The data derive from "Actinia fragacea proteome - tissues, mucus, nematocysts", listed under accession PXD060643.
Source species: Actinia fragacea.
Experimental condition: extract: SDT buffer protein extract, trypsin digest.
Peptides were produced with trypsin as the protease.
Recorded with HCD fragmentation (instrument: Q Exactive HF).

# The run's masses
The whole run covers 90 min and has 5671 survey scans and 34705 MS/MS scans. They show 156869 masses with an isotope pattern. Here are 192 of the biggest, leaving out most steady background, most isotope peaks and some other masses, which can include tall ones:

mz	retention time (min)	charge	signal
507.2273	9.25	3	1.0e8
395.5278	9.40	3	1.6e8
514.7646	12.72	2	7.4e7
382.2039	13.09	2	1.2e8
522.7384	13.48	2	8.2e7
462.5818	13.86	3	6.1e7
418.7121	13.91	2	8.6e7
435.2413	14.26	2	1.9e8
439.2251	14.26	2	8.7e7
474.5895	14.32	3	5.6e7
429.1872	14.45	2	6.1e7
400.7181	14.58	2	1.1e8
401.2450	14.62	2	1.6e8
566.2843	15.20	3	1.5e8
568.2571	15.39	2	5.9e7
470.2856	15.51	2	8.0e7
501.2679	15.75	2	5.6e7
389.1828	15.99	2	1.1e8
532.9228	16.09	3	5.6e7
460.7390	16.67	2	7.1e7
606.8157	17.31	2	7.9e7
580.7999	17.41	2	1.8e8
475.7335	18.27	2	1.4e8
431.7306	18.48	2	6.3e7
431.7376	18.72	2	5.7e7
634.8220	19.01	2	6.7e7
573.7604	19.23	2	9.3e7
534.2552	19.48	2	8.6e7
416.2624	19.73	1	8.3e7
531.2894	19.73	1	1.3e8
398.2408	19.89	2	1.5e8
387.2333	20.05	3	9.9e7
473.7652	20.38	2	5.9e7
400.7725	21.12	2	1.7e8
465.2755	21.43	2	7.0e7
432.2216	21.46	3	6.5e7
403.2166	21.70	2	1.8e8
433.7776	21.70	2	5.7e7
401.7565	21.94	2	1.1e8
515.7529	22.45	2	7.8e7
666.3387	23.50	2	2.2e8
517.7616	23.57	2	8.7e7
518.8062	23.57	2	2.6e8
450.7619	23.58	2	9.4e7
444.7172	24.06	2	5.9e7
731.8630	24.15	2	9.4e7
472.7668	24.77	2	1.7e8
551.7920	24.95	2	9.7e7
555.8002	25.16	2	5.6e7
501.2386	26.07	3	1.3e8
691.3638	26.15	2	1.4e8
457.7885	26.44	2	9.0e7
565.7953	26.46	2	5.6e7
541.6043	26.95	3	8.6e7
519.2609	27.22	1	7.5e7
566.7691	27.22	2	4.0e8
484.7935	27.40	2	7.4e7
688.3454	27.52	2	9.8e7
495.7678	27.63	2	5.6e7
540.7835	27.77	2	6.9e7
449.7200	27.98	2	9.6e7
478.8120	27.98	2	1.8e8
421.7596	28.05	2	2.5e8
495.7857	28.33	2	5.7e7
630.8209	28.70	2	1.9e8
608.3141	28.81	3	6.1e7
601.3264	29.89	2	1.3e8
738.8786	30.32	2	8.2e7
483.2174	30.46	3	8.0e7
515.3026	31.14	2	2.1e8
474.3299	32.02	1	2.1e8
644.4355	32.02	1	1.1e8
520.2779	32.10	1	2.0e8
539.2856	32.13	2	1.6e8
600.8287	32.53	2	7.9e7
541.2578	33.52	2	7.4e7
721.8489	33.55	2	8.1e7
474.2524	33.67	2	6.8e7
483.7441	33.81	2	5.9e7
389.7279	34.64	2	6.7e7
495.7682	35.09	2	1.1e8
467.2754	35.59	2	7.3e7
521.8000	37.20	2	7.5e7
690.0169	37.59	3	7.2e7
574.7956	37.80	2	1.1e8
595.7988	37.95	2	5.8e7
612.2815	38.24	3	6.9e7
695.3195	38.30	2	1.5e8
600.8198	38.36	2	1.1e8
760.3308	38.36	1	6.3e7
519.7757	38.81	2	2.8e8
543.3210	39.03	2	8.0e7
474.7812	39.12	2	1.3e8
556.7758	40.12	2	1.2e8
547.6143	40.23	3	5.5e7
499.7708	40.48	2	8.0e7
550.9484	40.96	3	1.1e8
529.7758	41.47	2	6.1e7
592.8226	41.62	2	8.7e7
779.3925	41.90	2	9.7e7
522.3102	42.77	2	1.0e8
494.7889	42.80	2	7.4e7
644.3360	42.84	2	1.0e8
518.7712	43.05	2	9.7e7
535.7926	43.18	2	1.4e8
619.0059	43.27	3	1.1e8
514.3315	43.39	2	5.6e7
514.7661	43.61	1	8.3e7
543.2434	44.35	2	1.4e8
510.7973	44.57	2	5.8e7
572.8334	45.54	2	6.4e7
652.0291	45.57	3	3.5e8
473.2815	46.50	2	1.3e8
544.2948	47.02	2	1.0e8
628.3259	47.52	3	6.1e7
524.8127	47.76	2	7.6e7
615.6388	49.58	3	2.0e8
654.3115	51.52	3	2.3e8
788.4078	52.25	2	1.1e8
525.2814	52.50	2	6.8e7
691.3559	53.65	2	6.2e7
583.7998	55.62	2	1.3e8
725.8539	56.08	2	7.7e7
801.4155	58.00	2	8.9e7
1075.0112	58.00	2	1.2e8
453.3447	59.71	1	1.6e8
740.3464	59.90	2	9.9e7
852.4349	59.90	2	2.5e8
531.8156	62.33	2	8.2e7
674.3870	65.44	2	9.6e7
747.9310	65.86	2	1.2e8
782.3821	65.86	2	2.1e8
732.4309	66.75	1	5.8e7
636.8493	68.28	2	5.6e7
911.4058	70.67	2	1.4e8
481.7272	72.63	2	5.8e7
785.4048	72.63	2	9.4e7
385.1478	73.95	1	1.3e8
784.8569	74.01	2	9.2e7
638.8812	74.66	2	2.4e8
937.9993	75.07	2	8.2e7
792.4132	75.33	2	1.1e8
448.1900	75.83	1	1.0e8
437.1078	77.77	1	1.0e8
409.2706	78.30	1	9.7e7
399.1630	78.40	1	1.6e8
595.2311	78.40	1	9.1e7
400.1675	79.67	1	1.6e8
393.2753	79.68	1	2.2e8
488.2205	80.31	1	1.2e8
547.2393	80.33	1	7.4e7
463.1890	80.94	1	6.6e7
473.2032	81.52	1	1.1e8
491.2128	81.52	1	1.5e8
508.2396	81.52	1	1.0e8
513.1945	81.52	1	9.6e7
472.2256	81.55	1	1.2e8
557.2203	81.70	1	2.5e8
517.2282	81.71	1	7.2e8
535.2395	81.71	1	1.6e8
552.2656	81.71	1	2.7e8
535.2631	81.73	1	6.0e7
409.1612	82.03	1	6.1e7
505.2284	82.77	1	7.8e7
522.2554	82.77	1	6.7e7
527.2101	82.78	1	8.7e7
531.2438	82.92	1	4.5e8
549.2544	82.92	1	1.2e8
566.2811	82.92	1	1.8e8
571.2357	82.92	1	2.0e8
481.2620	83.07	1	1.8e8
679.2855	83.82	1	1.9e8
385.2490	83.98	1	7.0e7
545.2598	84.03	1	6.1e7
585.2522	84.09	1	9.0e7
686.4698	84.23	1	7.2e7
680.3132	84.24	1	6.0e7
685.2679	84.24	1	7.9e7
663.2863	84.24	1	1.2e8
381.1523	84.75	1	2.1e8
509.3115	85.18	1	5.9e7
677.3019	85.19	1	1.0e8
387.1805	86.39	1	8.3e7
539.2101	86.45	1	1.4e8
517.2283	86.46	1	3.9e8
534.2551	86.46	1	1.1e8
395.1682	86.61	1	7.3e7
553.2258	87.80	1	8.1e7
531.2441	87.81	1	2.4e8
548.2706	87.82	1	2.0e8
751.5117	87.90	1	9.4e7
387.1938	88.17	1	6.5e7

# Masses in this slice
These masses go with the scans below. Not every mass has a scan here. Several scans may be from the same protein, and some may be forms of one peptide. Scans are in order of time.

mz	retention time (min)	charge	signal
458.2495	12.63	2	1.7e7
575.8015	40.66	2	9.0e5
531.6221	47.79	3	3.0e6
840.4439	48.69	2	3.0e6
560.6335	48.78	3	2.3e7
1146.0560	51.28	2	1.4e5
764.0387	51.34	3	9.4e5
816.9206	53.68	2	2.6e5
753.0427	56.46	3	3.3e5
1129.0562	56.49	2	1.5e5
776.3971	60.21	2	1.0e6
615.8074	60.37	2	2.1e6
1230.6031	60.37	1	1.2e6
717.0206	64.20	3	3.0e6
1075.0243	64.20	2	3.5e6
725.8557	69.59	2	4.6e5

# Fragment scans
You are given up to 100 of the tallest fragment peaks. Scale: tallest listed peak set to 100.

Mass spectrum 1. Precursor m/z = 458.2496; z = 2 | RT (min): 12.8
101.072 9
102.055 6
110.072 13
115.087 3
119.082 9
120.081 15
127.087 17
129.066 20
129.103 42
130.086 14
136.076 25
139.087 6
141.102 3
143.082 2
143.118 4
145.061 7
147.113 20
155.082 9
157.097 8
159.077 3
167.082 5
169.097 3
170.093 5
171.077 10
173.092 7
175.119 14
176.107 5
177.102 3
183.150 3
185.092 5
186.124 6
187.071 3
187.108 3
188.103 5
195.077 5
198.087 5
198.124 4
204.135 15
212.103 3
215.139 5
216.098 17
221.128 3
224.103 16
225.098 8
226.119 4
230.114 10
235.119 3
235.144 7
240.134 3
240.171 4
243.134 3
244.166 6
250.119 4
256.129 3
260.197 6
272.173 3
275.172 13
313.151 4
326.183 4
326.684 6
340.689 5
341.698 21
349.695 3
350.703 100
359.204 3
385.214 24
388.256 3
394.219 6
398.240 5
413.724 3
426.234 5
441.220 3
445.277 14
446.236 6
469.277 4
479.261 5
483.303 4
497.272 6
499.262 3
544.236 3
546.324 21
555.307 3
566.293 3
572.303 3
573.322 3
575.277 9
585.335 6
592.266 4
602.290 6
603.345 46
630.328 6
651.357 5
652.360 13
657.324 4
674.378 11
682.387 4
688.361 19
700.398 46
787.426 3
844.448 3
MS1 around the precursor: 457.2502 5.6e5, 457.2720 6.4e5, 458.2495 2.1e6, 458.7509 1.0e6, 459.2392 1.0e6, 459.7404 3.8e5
Ranked matches:
#1 AGSPGTGLAGK	99%
Source protein: Uncharacterized protein LOC116292207 (LOC116292207, A0A6P8HHL5, Actinia tenebrosa)
Peak annotations: 147.113: y1; 204.135: y2; 275.172: y3; 388.256: y4; 445.277: y5; 546.324: y6; 603.345: y7; 700.398: y8; 350.703: y8^2; 787.426: y9; 394.219: y9^2; 844.448: y10; 129.066: b2; 216.098: b3; 313.151: b4; 129.103: y1-H2O; 130.086: y1-NH3; 186.124: y2-H2O; 187.108: y2-NH3; 585.335: y7-H2O; 682.387: y8-H2O; 341.698: y8-H2O^2; 385.214: y9-H2O^2; 413.724: y10-H2O^2; 198.087: b3-H2O; 101.072: a2; 188.103: a3; 127.087: internal-PG-CO; 145.061: internal-GS; 155.082: internal-PG; 157.097: internal-SP-CO; 159.077: internal-GT; 167.082: internal-SP-H2O; 185.092: internal-SP; 256.129: internal-PGT; 426.234: internal-PGTGL; 497.272: internal-PGTGLA

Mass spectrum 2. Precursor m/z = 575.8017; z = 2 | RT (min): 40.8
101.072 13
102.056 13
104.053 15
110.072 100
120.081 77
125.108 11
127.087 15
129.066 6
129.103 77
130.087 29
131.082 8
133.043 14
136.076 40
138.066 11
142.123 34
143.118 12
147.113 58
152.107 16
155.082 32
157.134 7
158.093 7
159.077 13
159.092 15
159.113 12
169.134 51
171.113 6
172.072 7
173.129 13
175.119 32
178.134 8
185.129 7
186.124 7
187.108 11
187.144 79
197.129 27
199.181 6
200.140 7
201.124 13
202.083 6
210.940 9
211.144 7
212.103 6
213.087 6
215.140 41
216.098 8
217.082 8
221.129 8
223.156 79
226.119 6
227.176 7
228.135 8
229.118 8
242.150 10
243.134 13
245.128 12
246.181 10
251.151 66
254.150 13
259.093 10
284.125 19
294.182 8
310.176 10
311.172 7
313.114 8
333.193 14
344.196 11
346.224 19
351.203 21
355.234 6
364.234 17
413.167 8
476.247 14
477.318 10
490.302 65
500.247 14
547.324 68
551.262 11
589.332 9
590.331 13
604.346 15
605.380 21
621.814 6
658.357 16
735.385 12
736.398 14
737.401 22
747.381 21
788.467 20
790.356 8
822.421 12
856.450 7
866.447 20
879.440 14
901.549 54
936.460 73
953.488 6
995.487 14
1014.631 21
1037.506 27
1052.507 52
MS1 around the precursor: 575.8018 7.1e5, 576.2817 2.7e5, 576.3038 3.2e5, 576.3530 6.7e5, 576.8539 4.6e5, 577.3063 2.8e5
Ranked matches:
#1 LTGGSMNPFVK	99%
Source protein: alanine transaminase (LOC116300404, A0A6P8ICA3, Actinia tenebrosa)
Peak annotations: 147.113: y1; 246.181: y2; 490.302: y4; 604.346: y5; 735.385: y6; 822.421: y7; 879.440: y8; 936.460: y9; 1037.506: y10; 215.140: b2; 129.103: y1-H2O; 130.087: y1-NH3; 197.129: b2-H2O; 254.150: b3-H2O; 311.172: b4-H2O; 187.144: a2; 202.083: internal-GGS; 216.098: internal-TGG; 344.196: internal-PFV; 104.053: Imm-M; 120.081: Imm-F

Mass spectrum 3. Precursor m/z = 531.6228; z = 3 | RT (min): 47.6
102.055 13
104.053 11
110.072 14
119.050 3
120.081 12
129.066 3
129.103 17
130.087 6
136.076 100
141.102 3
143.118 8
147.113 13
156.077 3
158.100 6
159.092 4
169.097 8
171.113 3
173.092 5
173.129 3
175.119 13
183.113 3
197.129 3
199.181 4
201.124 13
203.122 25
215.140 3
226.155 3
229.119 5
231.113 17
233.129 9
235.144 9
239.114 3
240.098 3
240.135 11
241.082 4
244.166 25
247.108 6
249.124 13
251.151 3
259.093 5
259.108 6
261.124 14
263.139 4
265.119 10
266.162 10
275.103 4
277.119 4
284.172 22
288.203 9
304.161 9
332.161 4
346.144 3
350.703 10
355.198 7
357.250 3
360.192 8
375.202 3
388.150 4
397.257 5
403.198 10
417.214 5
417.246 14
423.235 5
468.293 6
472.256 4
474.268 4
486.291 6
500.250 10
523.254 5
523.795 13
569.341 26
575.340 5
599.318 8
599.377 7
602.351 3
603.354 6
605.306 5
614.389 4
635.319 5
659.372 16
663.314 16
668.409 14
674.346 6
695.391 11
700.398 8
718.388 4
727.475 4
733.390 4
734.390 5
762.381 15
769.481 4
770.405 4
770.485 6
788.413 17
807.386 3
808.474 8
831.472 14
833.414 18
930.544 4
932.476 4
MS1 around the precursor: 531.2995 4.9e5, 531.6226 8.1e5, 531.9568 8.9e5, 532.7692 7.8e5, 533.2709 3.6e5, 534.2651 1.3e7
Ranked matches:
#1 FPSAPYVYVTAIHK	99%
Source protein: Uncharacterized protein LOC116292207 (LOC116292207, A0A6P8HHL5, Actinia tenebrosa)
Peak annotations: 147.113: y1; 284.172: y2; 397.257: y3; 468.293: y4; 569.341: y5; 668.409: y6; 831.472: y7; 930.544: y8; 332.161: b3; 403.198: b4; 500.250: b5; 663.314: b6; 762.381: b7; 129.103: y1-H2O; 130.087: y1-NH3; 266.162: y2-H2O; 375.202: a4; 472.256: a5; 635.319: a6; 734.390: a7; 360.192: internal-PYV; 423.235: internal-TAIH; 523.254: internal-PYVY; 110.072: Imm-H; 120.081: Imm-F; 136.076: Imm-Y

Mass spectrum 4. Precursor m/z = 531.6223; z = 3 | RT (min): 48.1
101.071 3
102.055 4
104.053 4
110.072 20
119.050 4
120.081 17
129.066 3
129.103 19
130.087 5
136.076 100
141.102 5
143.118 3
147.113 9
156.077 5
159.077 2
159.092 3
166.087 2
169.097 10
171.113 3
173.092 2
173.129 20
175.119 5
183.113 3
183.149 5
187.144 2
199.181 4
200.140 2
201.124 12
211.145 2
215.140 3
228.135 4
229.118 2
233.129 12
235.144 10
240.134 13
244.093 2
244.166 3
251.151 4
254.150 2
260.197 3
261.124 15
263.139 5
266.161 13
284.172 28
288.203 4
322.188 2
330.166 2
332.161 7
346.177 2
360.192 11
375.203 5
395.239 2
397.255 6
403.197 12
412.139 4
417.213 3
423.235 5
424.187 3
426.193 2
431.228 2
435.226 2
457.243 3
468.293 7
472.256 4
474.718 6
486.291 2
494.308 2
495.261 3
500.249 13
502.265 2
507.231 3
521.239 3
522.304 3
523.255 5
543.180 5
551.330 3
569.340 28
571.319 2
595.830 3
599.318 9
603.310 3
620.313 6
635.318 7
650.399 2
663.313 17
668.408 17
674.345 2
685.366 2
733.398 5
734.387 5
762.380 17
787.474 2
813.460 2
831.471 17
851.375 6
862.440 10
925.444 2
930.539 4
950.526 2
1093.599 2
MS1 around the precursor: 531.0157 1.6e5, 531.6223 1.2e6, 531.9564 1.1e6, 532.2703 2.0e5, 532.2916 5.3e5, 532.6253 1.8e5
The same precursor as scan 3. Shared peaks include that scan's y1, y2, y3, y4, y5, y6, y7 and y8.
Ranked matches:
#1 FPSAPYVYVTAIHK	99%
Source protein: Uncharacterized protein LOC116292207 (LOC116292207, A0A6P8HHL5, Actinia tenebrosa)
Peak annotations: 147.113: y1; 284.172: y2; 397.255: y3; 468.293: y4; 569.340: y5; 668.408: y6; 831.471: y7; 930.539: y8; 1093.599: y9; 595.830: y10^2; 332.161: b3; 403.197: b4; 500.249: b5; 663.313: b6; 762.380: b7; 925.444: b8; 129.103: y1-H2O; 130.087: y1-NH3; 266.161: y2-H2O; 551.330: y5-H2O; 650.399: y6-H2O; 813.460: y7-H2O; 375.203: a4; 472.256: a5; 635.318: a6; 734.387: a7; 141.102: internal-AP-CO; 159.077: internal-SA; 169.097: internal-AP; 173.092: internal-TA; 173.129: internal-VT-CO; 183.113: internal-VT-H2O; 201.124: internal-VT; 233.129: internal-PY-CO; 235.144: internal-YV-CO; 251.151: internal-IH; 261.124: internal-PY; 263.139: internal-YV; 322.188: internal-AIH; 360.192: internal-PYV; 423.235: internal-TAIH; 431.228: internal-APYV; 435.226: internal-YVTA; 523.255: internal-PYVY; 110.072: Imm-H; 120.081: Imm-F; 136.076: Imm-Y

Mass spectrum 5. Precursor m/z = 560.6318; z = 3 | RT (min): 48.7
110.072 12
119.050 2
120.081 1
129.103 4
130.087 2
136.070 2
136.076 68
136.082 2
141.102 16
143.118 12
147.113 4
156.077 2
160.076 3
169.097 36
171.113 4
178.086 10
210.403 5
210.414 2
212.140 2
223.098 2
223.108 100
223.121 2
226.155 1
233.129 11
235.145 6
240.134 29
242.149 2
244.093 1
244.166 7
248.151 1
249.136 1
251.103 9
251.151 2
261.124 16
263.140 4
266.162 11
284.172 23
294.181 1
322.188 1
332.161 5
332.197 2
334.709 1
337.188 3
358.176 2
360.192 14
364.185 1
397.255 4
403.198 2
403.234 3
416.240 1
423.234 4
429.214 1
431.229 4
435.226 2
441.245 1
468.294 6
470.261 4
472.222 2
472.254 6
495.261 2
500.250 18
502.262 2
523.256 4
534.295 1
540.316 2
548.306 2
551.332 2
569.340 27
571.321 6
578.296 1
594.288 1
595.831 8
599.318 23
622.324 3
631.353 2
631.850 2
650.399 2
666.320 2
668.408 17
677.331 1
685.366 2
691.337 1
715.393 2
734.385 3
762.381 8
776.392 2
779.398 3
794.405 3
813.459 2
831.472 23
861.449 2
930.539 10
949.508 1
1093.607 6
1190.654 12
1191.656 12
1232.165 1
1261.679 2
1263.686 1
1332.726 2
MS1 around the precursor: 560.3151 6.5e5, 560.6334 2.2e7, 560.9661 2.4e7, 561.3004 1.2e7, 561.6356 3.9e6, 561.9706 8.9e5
Compared with scan 3, the neutral mass is about 87.03 Da heavier. Recurring here: scan 3's y1, y2, y3, y4, y5, y6, y7 and y8.
Ranked matches:
#1 SFPSAPYVYVTAIHK	99%
Source protein: Uncharacterized protein LOC116292207 (LOC116292207, A0A6P8HHL5, Actinia tenebrosa)
Peak annotations: 147.113: y1; 284.172: y2; 397.255: y3; 468.294: y4; 569.340: y5; 668.408: y6; 334.709: y6^2; 831.472: y7; 416.240: y7^2; 930.539: y8; 1093.607: y9; 1190.654: y10; 595.831: y10^2; 1261.679: y11; 631.353: y11^2; 332.161: b3; 129.103: y1-H2O; 130.087: y1-NH3; 266.162: y2-H2O; 551.332: y5-H2O; 650.399: y6-H2O; 813.459: y7-H2O; 472.222: b5-H2O; 322.188: internal-AIH; 360.192: internal-PYV; 364.185: internal-YVT; 403.198: internal-FPSA; 423.234: internal-TAIH; 431.229: internal-APYV; 435.226: internal-YVTA; 523.256: internal-PYVY; 622.324: internal-PYVYV; 110.072: Imm-H; 120.081: Imm-F; 136.076: Imm-Y; 631.850: y11^2 iso1; 1191.656: y10 iso1

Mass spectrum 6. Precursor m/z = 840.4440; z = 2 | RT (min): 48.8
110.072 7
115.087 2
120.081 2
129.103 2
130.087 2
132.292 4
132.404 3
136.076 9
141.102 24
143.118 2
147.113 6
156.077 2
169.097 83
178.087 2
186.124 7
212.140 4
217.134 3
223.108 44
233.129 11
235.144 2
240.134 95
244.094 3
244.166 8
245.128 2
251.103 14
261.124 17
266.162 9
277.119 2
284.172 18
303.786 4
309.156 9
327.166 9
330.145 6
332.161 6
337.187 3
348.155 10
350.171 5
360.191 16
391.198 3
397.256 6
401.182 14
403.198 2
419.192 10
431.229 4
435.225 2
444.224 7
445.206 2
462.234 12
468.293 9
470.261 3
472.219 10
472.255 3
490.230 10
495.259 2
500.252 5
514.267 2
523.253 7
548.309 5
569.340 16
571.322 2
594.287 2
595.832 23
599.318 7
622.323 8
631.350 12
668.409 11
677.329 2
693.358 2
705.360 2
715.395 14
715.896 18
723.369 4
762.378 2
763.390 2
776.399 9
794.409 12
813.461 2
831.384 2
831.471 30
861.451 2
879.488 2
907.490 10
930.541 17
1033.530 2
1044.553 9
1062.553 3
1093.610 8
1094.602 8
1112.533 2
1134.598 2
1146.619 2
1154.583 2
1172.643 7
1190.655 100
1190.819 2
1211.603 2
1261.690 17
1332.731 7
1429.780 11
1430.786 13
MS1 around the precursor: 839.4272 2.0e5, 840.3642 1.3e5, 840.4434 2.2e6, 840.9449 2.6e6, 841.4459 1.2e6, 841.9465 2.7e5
The same neutral mass as scan 5, at another charge and at about the same time. Recurring here: scan 5's y6, y7, y8, y9, y10, y10^2, y11 and y11^2.
Ranked matches:
#1 SFPSAPYVYVTAIHK	99%
Source protein: Uncharacterized protein LOC116292207 (LOC116292207, A0A6P8HHL5, Actinia tenebrosa)
Peak annotations: 147.113: y1; 284.172: y2; 397.256: y3; 468.293: y4; 569.340: y5; 668.409: y6; 831.471: y7; 930.541: y8; 1093.610: y9; 1190.655: y10; 595.832: y10^2; 1261.690: y11; 631.350: y11^2; 332.161: b3; 419.192: b4; 490.230: b5; 129.103: y1-H2O; 130.087: y1-NH3; 266.162: y2-H2O; 813.461: y7-H2O; 1172.643: y10-H2O; 401.182: b4-H2O; 472.219: b5-H2O; 391.198: a4; 462.234: a5; 360.191: internal-PYV; 403.198: internal-FPSA; 431.229: internal-APYV; 435.225: internal-YVTA; 523.253: internal-PYVY; 622.323: internal-PYVYV; 723.369: internal-PYVYVT; 110.072: Imm-H; 120.081: Imm-F; 136.076: Imm-Y

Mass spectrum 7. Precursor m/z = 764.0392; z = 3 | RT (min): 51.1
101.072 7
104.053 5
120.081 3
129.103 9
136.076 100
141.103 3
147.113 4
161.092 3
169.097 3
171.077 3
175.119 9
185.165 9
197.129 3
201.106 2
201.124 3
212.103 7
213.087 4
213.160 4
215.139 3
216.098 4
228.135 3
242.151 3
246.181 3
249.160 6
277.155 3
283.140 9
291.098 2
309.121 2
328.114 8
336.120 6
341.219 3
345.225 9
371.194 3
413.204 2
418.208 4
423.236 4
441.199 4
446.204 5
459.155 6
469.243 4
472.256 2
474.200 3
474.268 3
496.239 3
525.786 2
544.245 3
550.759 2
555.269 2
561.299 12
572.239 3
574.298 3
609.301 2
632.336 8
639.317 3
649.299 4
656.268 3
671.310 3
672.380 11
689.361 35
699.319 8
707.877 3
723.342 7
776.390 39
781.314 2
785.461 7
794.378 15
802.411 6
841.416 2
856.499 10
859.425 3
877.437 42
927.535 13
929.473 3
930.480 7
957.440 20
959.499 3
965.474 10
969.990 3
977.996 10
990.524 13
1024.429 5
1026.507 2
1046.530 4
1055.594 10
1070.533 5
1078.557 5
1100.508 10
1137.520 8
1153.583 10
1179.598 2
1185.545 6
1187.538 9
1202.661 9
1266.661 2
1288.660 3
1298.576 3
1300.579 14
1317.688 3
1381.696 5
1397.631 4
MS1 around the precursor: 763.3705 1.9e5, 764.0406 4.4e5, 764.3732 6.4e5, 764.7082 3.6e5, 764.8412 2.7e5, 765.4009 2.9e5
Ranked matches:
#1 DGYPANYKDIYLTSGASEGIR	99%
Source protein: alanine transaminase (LOC116300404, A0A6P8ICA3, Actinia tenebrosa)
Peak annotations: 175.119: y1; 345.225: y3; 474.268: y4; 561.299: y5; 632.336: y6; 689.361: y7; 776.390: y8; 877.437: y9; 990.524: y10; 1153.583: y11; 1266.661: y12; 1381.696: y13; 929.473: y17^2; 977.996: y18^2; 336.120: b3; 781.314: b7; 1024.429: b9; 1137.520: b10; 1300.579: b11; 859.425: y9-H2O; 446.204: b8-H2O^2; 141.103: internal-PA-CO; 169.097: internal-PA; 197.129: internal-LT-H2O; 215.139: internal-LT; 216.098: internal-SGA; 249.160: internal-IY-CO; 277.155: internal-IY; 283.140: internal-PAN; 574.298: internal-PANYK; 136.076: Imm-Y

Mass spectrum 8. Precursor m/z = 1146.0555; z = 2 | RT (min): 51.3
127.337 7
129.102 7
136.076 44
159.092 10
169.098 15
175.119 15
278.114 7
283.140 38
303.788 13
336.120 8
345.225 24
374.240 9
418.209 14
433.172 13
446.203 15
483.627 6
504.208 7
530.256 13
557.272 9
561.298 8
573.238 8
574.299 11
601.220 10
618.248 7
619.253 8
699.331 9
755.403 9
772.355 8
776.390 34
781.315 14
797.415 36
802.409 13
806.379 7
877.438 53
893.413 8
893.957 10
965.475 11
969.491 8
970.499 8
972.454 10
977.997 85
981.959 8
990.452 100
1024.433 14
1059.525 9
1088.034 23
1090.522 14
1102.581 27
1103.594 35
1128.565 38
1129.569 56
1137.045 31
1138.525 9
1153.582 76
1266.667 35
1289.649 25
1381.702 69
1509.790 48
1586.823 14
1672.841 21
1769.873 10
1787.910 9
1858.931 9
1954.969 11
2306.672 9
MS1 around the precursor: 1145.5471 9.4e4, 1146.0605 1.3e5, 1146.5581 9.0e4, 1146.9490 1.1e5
Ranked matches:
#1 DGYPANYKDIYLTSGASEGIR isolated at M+1	99%
Source protein: alanine transaminase (LOC116300404, A0A6P8ICA3, Actinia tenebrosa)
Peak annotations: 175.119: y1; 345.225: y3; 561.298: y5; 776.390: y8; 877.438: y9; 1153.582: y11; 1266.667: y12; 1381.702: y13; 1509.790: y14; 755.403: y14^2; 1672.841: y15; 893.957: y16^2; 1954.969: y18; 977.997: y18^2; 1059.525: y19^2; 1088.034: y20^2; 336.120: b3; 433.172: b4; 504.208: b5; 618.248: b6; 781.315: b7; 1024.433: b9; 1769.873: y16-NH3; 969.491: y18-NH3^2; 601.220: b6-NH3; 1137.045: prec-NH3^2; 169.098: internal-PA; 278.114: internal-NY; 283.140: internal-PAN; 446.203: internal-YPAN; 574.299: internal-PANYK; 136.076: Imm-Y; 619.253: b6 iso1

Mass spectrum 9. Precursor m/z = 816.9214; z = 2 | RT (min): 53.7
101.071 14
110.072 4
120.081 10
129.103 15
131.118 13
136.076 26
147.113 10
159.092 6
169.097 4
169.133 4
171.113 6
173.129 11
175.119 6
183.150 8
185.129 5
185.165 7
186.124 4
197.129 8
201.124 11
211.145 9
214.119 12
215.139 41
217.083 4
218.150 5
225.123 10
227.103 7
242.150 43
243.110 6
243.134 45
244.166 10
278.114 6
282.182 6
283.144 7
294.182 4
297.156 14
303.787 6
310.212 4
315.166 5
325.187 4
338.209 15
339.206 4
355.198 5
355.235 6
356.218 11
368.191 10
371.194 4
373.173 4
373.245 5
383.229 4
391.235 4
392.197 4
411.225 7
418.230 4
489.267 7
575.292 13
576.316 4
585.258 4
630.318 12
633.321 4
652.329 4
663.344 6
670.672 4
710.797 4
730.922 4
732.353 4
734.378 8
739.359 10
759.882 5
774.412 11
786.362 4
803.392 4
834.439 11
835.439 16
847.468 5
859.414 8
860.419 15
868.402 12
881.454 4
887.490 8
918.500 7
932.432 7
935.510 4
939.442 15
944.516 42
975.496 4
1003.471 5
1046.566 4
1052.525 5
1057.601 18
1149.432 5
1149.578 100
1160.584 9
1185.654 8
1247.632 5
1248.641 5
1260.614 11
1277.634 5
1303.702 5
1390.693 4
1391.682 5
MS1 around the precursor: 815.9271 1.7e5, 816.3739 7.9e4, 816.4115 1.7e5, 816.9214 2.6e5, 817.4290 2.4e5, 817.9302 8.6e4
Ranked matches:
#1 EILQPLAESYAAEAK	90%
Source protein: Nucleoredoxin (LOC116296867, A0A6P8HWQ9, Actinia tenebrosa)
Peak annotations: 147.113: y1; 218.150: y2; 418.230: y4; 489.267: y5; 652.329: y6; 739.359: y7; 868.402: y8; 939.442: y9; 1052.525: y10; 1149.578: y11; 575.292: y11^2; 1277.634: y12; 243.134: b2; 356.218: b3; 129.103: y1-H2O; 201.124: y2-NH3; 1260.614: y12-NH3; 630.318: y12-H2O^2; 225.123: b2-H2O; 338.209: b3-H2O; 215.139: a2; 282.182: internal-PLA; 355.235: internal-ILQ; 411.225: internal-PLAE; 101.071: Imm-Q; 136.076: Imm-Y

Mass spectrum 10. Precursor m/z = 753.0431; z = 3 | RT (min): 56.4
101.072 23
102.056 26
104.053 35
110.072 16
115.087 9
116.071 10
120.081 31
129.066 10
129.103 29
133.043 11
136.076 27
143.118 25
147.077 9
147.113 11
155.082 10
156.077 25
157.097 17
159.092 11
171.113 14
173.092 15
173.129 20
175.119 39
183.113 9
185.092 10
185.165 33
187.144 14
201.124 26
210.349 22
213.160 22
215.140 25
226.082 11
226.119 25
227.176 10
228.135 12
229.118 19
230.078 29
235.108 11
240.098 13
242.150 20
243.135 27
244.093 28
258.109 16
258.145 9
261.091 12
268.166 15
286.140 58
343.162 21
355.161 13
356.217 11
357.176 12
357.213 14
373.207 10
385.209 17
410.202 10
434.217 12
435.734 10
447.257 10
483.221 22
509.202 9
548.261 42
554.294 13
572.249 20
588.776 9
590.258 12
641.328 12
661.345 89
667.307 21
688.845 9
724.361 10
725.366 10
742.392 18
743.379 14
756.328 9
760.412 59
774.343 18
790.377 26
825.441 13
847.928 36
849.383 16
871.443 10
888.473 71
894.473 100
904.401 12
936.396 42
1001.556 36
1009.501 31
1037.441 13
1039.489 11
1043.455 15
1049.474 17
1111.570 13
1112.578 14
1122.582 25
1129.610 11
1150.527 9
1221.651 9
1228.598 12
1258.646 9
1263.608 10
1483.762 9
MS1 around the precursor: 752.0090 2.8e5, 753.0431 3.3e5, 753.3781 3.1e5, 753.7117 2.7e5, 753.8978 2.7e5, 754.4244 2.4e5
Ranked matches:
#1 ATLSGC(+57.02)PSPQEQLQVLNC(+57.02)VR	99%
Source protein: Protein HID1-like (LOC116308631, A0A6P8J5J1, Actinia tenebrosa)
Peak annotations: 175.119: y1; 434.217: y3; 548.261: y4; 661.345: y5; 760.412: y6; 888.473: y7; 1001.556: y8; 1129.610: y9; 1258.646: y10; 1483.762: y12; 742.392: y12^2; 173.092: b2; 373.207: b4; 590.258: b6; 774.343: b8; 743.379: y6-NH3; 871.443: y7-NH3; 1112.578: y9-NH3; 155.082: b2-H2O; 268.166: b3-H2O; 572.249: b6-H2O; 756.328: b8-H2O; 258.145: internal-LSG; 355.161: internal-PQE; 410.202: internal-PSPQ; 483.221: internal-PQEQ; 667.307: internal-PSPQEQ; 724.361: internal-PQEQLQ; 101.072: Imm-Q; 102.056: Imm-E; 133.043: Imm-C(cam)
Likely interfering peptide: VGEVIDPGVSPYFK [z=2] - 147.113: y1; 157.097: b2; 286.140: b3; 385.209: b4; 554.294: y4; 641.328: y5; 894.473: y8; 1009.501: y9; 1122.582: y10; 1221.651: y11

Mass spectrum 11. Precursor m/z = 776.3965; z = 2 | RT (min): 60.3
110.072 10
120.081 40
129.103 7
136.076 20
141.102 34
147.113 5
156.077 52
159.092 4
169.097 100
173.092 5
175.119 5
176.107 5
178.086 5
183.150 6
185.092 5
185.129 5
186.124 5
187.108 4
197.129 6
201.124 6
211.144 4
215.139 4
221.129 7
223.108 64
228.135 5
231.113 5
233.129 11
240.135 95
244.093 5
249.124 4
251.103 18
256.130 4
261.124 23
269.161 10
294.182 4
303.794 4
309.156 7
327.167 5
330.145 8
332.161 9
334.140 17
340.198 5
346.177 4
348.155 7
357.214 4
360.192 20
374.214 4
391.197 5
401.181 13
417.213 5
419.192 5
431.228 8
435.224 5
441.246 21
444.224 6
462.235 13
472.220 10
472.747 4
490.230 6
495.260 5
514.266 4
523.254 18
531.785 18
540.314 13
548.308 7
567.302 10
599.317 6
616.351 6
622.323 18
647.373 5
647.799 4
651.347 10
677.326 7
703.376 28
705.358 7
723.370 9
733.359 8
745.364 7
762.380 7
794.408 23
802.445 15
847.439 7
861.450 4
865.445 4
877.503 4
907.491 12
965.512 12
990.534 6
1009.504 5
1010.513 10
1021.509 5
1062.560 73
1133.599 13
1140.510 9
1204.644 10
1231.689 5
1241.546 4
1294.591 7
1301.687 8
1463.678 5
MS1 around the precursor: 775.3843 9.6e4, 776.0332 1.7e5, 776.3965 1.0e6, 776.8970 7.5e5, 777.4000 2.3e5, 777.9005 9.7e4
Compared with scan 6, this peptide measures about 128.10 Da lighter. Recurring here: that scan's b3, b4 and b5. Moved by the same mass: scan 6's y2 to 156.077 (y1 here), y3 to 269.161 (y2 here), y4 to 340.198 (y3 here), y5 to 441.246 (y4 here), y6 to 540.314 (y5 here).
Ranked matches:
#1 SFPSAPYVYVTAIH	99%
Source protein: Uncharacterized protein LOC116292207 (LOC116292207, A0A6P8HHL5, Actinia tenebrosa)
Peak annotations: 156.077: y1; 269.161: y2; 340.198: y3; 441.246: y4; 540.314: y5; 703.376: y6; 802.445: y7; 965.512: y8; 1062.560: y9; 531.785: y9^2; 1133.599: y10; 567.302: y10^2; 332.161: b3; 419.192: b4; 490.230: b5; 401.181: b4-H2O; 472.220: b5-H2O; 391.197: a4; 462.235: a5; 256.130: internal-PSA; 360.192: internal-PYV; 431.228: internal-APYV; 435.224: internal-YVTA; 523.254: internal-PYVY; 622.323: internal-PYVYV; 723.370: internal-PYVYVT; 110.072: Imm-H; 120.081: Imm-F; 136.076: Imm-Y

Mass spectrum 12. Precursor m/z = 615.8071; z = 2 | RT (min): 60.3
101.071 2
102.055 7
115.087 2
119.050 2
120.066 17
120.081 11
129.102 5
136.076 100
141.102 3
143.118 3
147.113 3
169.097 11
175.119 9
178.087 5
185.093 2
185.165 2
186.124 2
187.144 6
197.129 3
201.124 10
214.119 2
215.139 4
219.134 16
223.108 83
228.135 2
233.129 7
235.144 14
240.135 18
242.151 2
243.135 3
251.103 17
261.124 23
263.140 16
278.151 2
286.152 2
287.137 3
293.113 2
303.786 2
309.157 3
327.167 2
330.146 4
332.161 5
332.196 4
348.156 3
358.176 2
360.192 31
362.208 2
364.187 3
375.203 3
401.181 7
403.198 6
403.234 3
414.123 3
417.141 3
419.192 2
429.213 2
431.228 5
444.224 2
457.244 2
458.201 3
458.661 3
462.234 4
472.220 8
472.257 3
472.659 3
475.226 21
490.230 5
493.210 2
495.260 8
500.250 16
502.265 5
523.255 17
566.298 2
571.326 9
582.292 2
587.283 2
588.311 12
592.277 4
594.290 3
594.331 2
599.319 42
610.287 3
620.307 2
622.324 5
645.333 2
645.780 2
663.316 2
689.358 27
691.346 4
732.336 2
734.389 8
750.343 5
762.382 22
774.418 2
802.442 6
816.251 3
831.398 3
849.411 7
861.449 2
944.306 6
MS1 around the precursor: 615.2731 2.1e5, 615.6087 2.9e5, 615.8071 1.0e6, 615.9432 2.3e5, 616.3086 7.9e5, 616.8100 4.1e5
Compared with scan 11, this peptide measures about 321.18 Da lighter. The peaks in common include that scan's b3, b4 and b5. Moved by the same mass: that scan's y4 to 120.066 (y1 here), y5 to 219.134 (y2 here).
Ranked matches:
#1 SFPSAPYVYVT	99%
Source protein: Uncharacterized protein LOC116292207 (LOC116292207, A0A6P8HHL5, Actinia tenebrosa)
Peak annotations: 120.066: y1; 219.134: y2; 332.161: b3; 419.192: b4; 490.230: b5; 587.283: b6; 750.343: b7; 849.411: b8; 102.055: y1-H2O; 201.124: y2-H2O; 364.187: y3-H2O; 401.181: b4-H2O; 472.220: b5-H2O; 732.336: b7-H2O; 831.398: b8-H2O; 462.234: a5; 360.192: internal-PYV; 362.208: internal-VYV; 403.198: internal-FPSA; 431.228: internal-APYV; 523.255: internal-PYVY; 622.324: internal-PYVYV; 120.081: Imm-F; 136.076: Imm-Y

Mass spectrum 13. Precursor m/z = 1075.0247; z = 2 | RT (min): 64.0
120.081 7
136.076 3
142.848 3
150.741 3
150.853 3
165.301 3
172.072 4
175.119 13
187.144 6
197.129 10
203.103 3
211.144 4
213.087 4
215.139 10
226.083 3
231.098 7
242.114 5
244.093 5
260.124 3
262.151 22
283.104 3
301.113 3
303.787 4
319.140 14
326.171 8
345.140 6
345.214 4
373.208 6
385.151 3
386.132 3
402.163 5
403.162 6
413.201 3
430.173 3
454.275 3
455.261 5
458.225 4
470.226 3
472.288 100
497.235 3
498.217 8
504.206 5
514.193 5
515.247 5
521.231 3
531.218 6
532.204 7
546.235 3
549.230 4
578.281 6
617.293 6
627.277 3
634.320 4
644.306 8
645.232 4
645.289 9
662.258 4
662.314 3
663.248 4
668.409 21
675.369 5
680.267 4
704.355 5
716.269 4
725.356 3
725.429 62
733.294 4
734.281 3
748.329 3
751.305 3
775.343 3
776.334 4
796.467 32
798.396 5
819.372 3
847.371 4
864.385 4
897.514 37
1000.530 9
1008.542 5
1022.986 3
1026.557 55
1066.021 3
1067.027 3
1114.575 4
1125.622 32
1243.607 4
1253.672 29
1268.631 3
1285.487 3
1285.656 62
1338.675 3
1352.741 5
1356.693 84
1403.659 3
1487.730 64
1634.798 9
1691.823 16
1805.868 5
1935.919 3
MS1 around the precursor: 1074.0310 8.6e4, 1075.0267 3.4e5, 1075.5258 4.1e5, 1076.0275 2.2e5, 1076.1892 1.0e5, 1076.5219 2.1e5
Ranked matches: no peptide assigned

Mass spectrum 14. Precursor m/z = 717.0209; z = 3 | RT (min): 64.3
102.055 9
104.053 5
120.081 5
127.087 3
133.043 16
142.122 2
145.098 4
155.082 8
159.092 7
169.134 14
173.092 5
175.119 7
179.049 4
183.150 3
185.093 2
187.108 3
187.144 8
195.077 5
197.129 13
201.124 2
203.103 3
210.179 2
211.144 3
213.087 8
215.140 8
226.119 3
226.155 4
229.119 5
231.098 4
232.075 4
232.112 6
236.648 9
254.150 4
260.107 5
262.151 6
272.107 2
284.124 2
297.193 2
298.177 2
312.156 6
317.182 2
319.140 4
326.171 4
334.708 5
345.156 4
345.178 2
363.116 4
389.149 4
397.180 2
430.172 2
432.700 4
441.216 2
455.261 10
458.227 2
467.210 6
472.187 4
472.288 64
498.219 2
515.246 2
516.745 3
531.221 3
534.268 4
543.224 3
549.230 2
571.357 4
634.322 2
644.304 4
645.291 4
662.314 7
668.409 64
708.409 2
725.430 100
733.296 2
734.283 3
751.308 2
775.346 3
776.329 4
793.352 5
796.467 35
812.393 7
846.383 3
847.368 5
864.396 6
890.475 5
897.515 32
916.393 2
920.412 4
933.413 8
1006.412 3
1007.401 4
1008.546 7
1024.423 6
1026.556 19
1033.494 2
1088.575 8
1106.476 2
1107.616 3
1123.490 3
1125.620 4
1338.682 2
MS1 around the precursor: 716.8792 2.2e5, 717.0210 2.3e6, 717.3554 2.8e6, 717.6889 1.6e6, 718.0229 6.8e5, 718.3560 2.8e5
Ranked matches: not identified

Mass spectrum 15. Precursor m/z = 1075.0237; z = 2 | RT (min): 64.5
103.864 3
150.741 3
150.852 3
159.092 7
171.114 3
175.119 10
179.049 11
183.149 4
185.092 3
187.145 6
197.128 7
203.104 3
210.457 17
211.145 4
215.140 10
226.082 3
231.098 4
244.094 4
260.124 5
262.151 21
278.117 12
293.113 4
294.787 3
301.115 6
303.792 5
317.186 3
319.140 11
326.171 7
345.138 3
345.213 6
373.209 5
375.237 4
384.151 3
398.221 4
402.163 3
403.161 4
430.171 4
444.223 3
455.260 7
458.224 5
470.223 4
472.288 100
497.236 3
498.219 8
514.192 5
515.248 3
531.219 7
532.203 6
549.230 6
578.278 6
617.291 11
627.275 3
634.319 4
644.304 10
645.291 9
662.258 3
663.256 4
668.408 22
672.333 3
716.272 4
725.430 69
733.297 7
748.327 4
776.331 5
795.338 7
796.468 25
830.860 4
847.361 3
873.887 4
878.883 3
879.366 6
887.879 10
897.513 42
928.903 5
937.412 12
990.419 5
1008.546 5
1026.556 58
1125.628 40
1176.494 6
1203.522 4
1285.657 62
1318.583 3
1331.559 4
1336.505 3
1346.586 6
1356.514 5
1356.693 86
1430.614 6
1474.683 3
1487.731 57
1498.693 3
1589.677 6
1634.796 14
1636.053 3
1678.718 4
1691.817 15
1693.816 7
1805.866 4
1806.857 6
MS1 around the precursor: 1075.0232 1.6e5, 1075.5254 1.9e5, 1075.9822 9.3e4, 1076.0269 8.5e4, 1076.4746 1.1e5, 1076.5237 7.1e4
Ranked matches: no peptide assigned

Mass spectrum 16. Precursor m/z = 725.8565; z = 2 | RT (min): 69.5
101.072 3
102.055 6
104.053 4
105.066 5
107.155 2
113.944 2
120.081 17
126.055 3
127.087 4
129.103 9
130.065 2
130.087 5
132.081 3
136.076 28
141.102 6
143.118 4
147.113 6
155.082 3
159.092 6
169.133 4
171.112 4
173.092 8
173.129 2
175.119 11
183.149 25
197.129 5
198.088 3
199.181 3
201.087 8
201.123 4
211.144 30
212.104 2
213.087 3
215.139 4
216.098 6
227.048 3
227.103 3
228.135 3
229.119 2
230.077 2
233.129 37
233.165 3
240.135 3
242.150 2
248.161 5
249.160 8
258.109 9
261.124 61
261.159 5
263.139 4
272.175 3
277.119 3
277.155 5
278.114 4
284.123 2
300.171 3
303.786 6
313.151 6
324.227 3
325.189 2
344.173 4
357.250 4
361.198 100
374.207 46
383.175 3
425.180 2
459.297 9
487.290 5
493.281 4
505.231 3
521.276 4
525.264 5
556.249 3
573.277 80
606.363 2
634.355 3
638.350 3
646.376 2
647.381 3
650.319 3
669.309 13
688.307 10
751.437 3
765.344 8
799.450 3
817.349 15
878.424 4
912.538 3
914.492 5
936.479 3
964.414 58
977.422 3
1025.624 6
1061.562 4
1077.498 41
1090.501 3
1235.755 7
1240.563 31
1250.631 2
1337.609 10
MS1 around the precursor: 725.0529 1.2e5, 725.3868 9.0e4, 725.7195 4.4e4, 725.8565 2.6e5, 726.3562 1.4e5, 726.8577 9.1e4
Ranked matches:
#1 IPYIFEDPDWR	99%
Source protein: Protein HID1-like (LOC116308631, A0A6P8J5J1, Actinia tenebrosa)
Peak annotations: 175.119: y1; 361.198: y2; 573.277: y4; 688.307: y5; 817.349: y6; 964.414: y7; 1077.498: y8; 1240.563: y9; 1337.609: y10; 669.309: y10^2; 211.144: b2; 374.207: b3; 487.290: b4; 634.355: b5; 878.424: b7; 1090.501: b9; 344.173: y2-NH3; 556.249: y4-NH3; 183.149: a2; 459.297: a4; 606.363: a5; 213.087: internal-DP; 233.129: internal-PY-CO; 233.165: internal-IF-CO; 249.160: internal-YI-CO; 261.124: internal-PY; 261.159: internal-IF; 277.119: internal-FE; 277.155: internal-YI; 505.231: internal-IFED; 521.276: internal-PYIF; 650.319: internal-PYIFE; 765.344: internal-PYIFED; 102.055: Imm-E; 120.081: Imm-F; 136.076: Imm-Y; 159.092: Imm-W

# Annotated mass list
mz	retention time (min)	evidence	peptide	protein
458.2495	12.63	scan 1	AGSPGTGLAGK	Uncharacterized protein LOC116292207 (A0A6P8HHL5)
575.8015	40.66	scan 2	LTGGSMNPFVK	alanine transaminase (A0A6P8ICA3)
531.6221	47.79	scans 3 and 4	FPSAPYVYVTAIHK	Uncharacterized protein LOC116292207 (A0A6P8HHL5)
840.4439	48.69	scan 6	SFPSAPYVYVTAIHK	Uncharacterized protein LOC116292207 (A0A6P8HHL5)
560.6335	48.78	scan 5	SFPSAPYVYVTAIHK	Uncharacterized protein LOC116292207 (A0A6P8HHL5)
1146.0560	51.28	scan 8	DGYPANYKDIYLTSGASEGIR isolated at M+1	alanine transaminase (A0A6P8ICA3)
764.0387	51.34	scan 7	DGYPANYKDIYLTSGASEGIR	alanine transaminase (A0A6P8ICA3)
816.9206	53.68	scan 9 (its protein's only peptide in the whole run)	EILQPLAESYAAEAK	Nucleoredoxin (A0A6P8HWQ9) (rests on one peptide)
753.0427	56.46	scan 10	ATLSGC(+57.02)PSPQEQLQVLNC(+57.02)VR	Protein HID1-like (A0A6P8J5J1)
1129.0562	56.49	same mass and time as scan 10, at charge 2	ATLSGC(+57.02)PSPQEQLQVLNC(+57.02)VR	Protein HID1-like (A0A6P8J5J1)
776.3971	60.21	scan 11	SFPSAPYVYVTAIH	Uncharacterized protein LOC116292207 (A0A6P8HHL5)
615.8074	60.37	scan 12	SFPSAPYVYVT	Uncharacterized protein LOC116292207 (A0A6P8HHL5)
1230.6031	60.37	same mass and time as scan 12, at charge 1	SFPSAPYVYVT	Uncharacterized protein LOC116292207 (A0A6P8HHL5)
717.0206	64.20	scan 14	no label	-
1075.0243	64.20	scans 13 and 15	no label	-
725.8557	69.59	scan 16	IPYIFEDPDWR	Protein HID1-like (A0A6P8J5J1)

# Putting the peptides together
- Scans 1, 3, 4, 5, 6, 11 and 12: 5 peptides of Uncharacterized protein LOC116292207 (LOC116292207, A0A6P8HHL5, Actinia tenebrosa). These scans cover residues 111-121 and 142-156 of its 679 residues.
- Scans 2, 7 and 8: 2 peptides of alanine transaminase (LOC116300404, A0A6P8ICA3, Actinia tenebrosa). These scans cover residues 40-50 and 163-183 of its 515 residues.
- Scans 10 and 16: 2 peptides of Protein HID1-like (LOC116308631, A0A6P8J5J1, Actinia tenebrosa). These scans cover residues 80-99 and 105-115 of its 771 residues.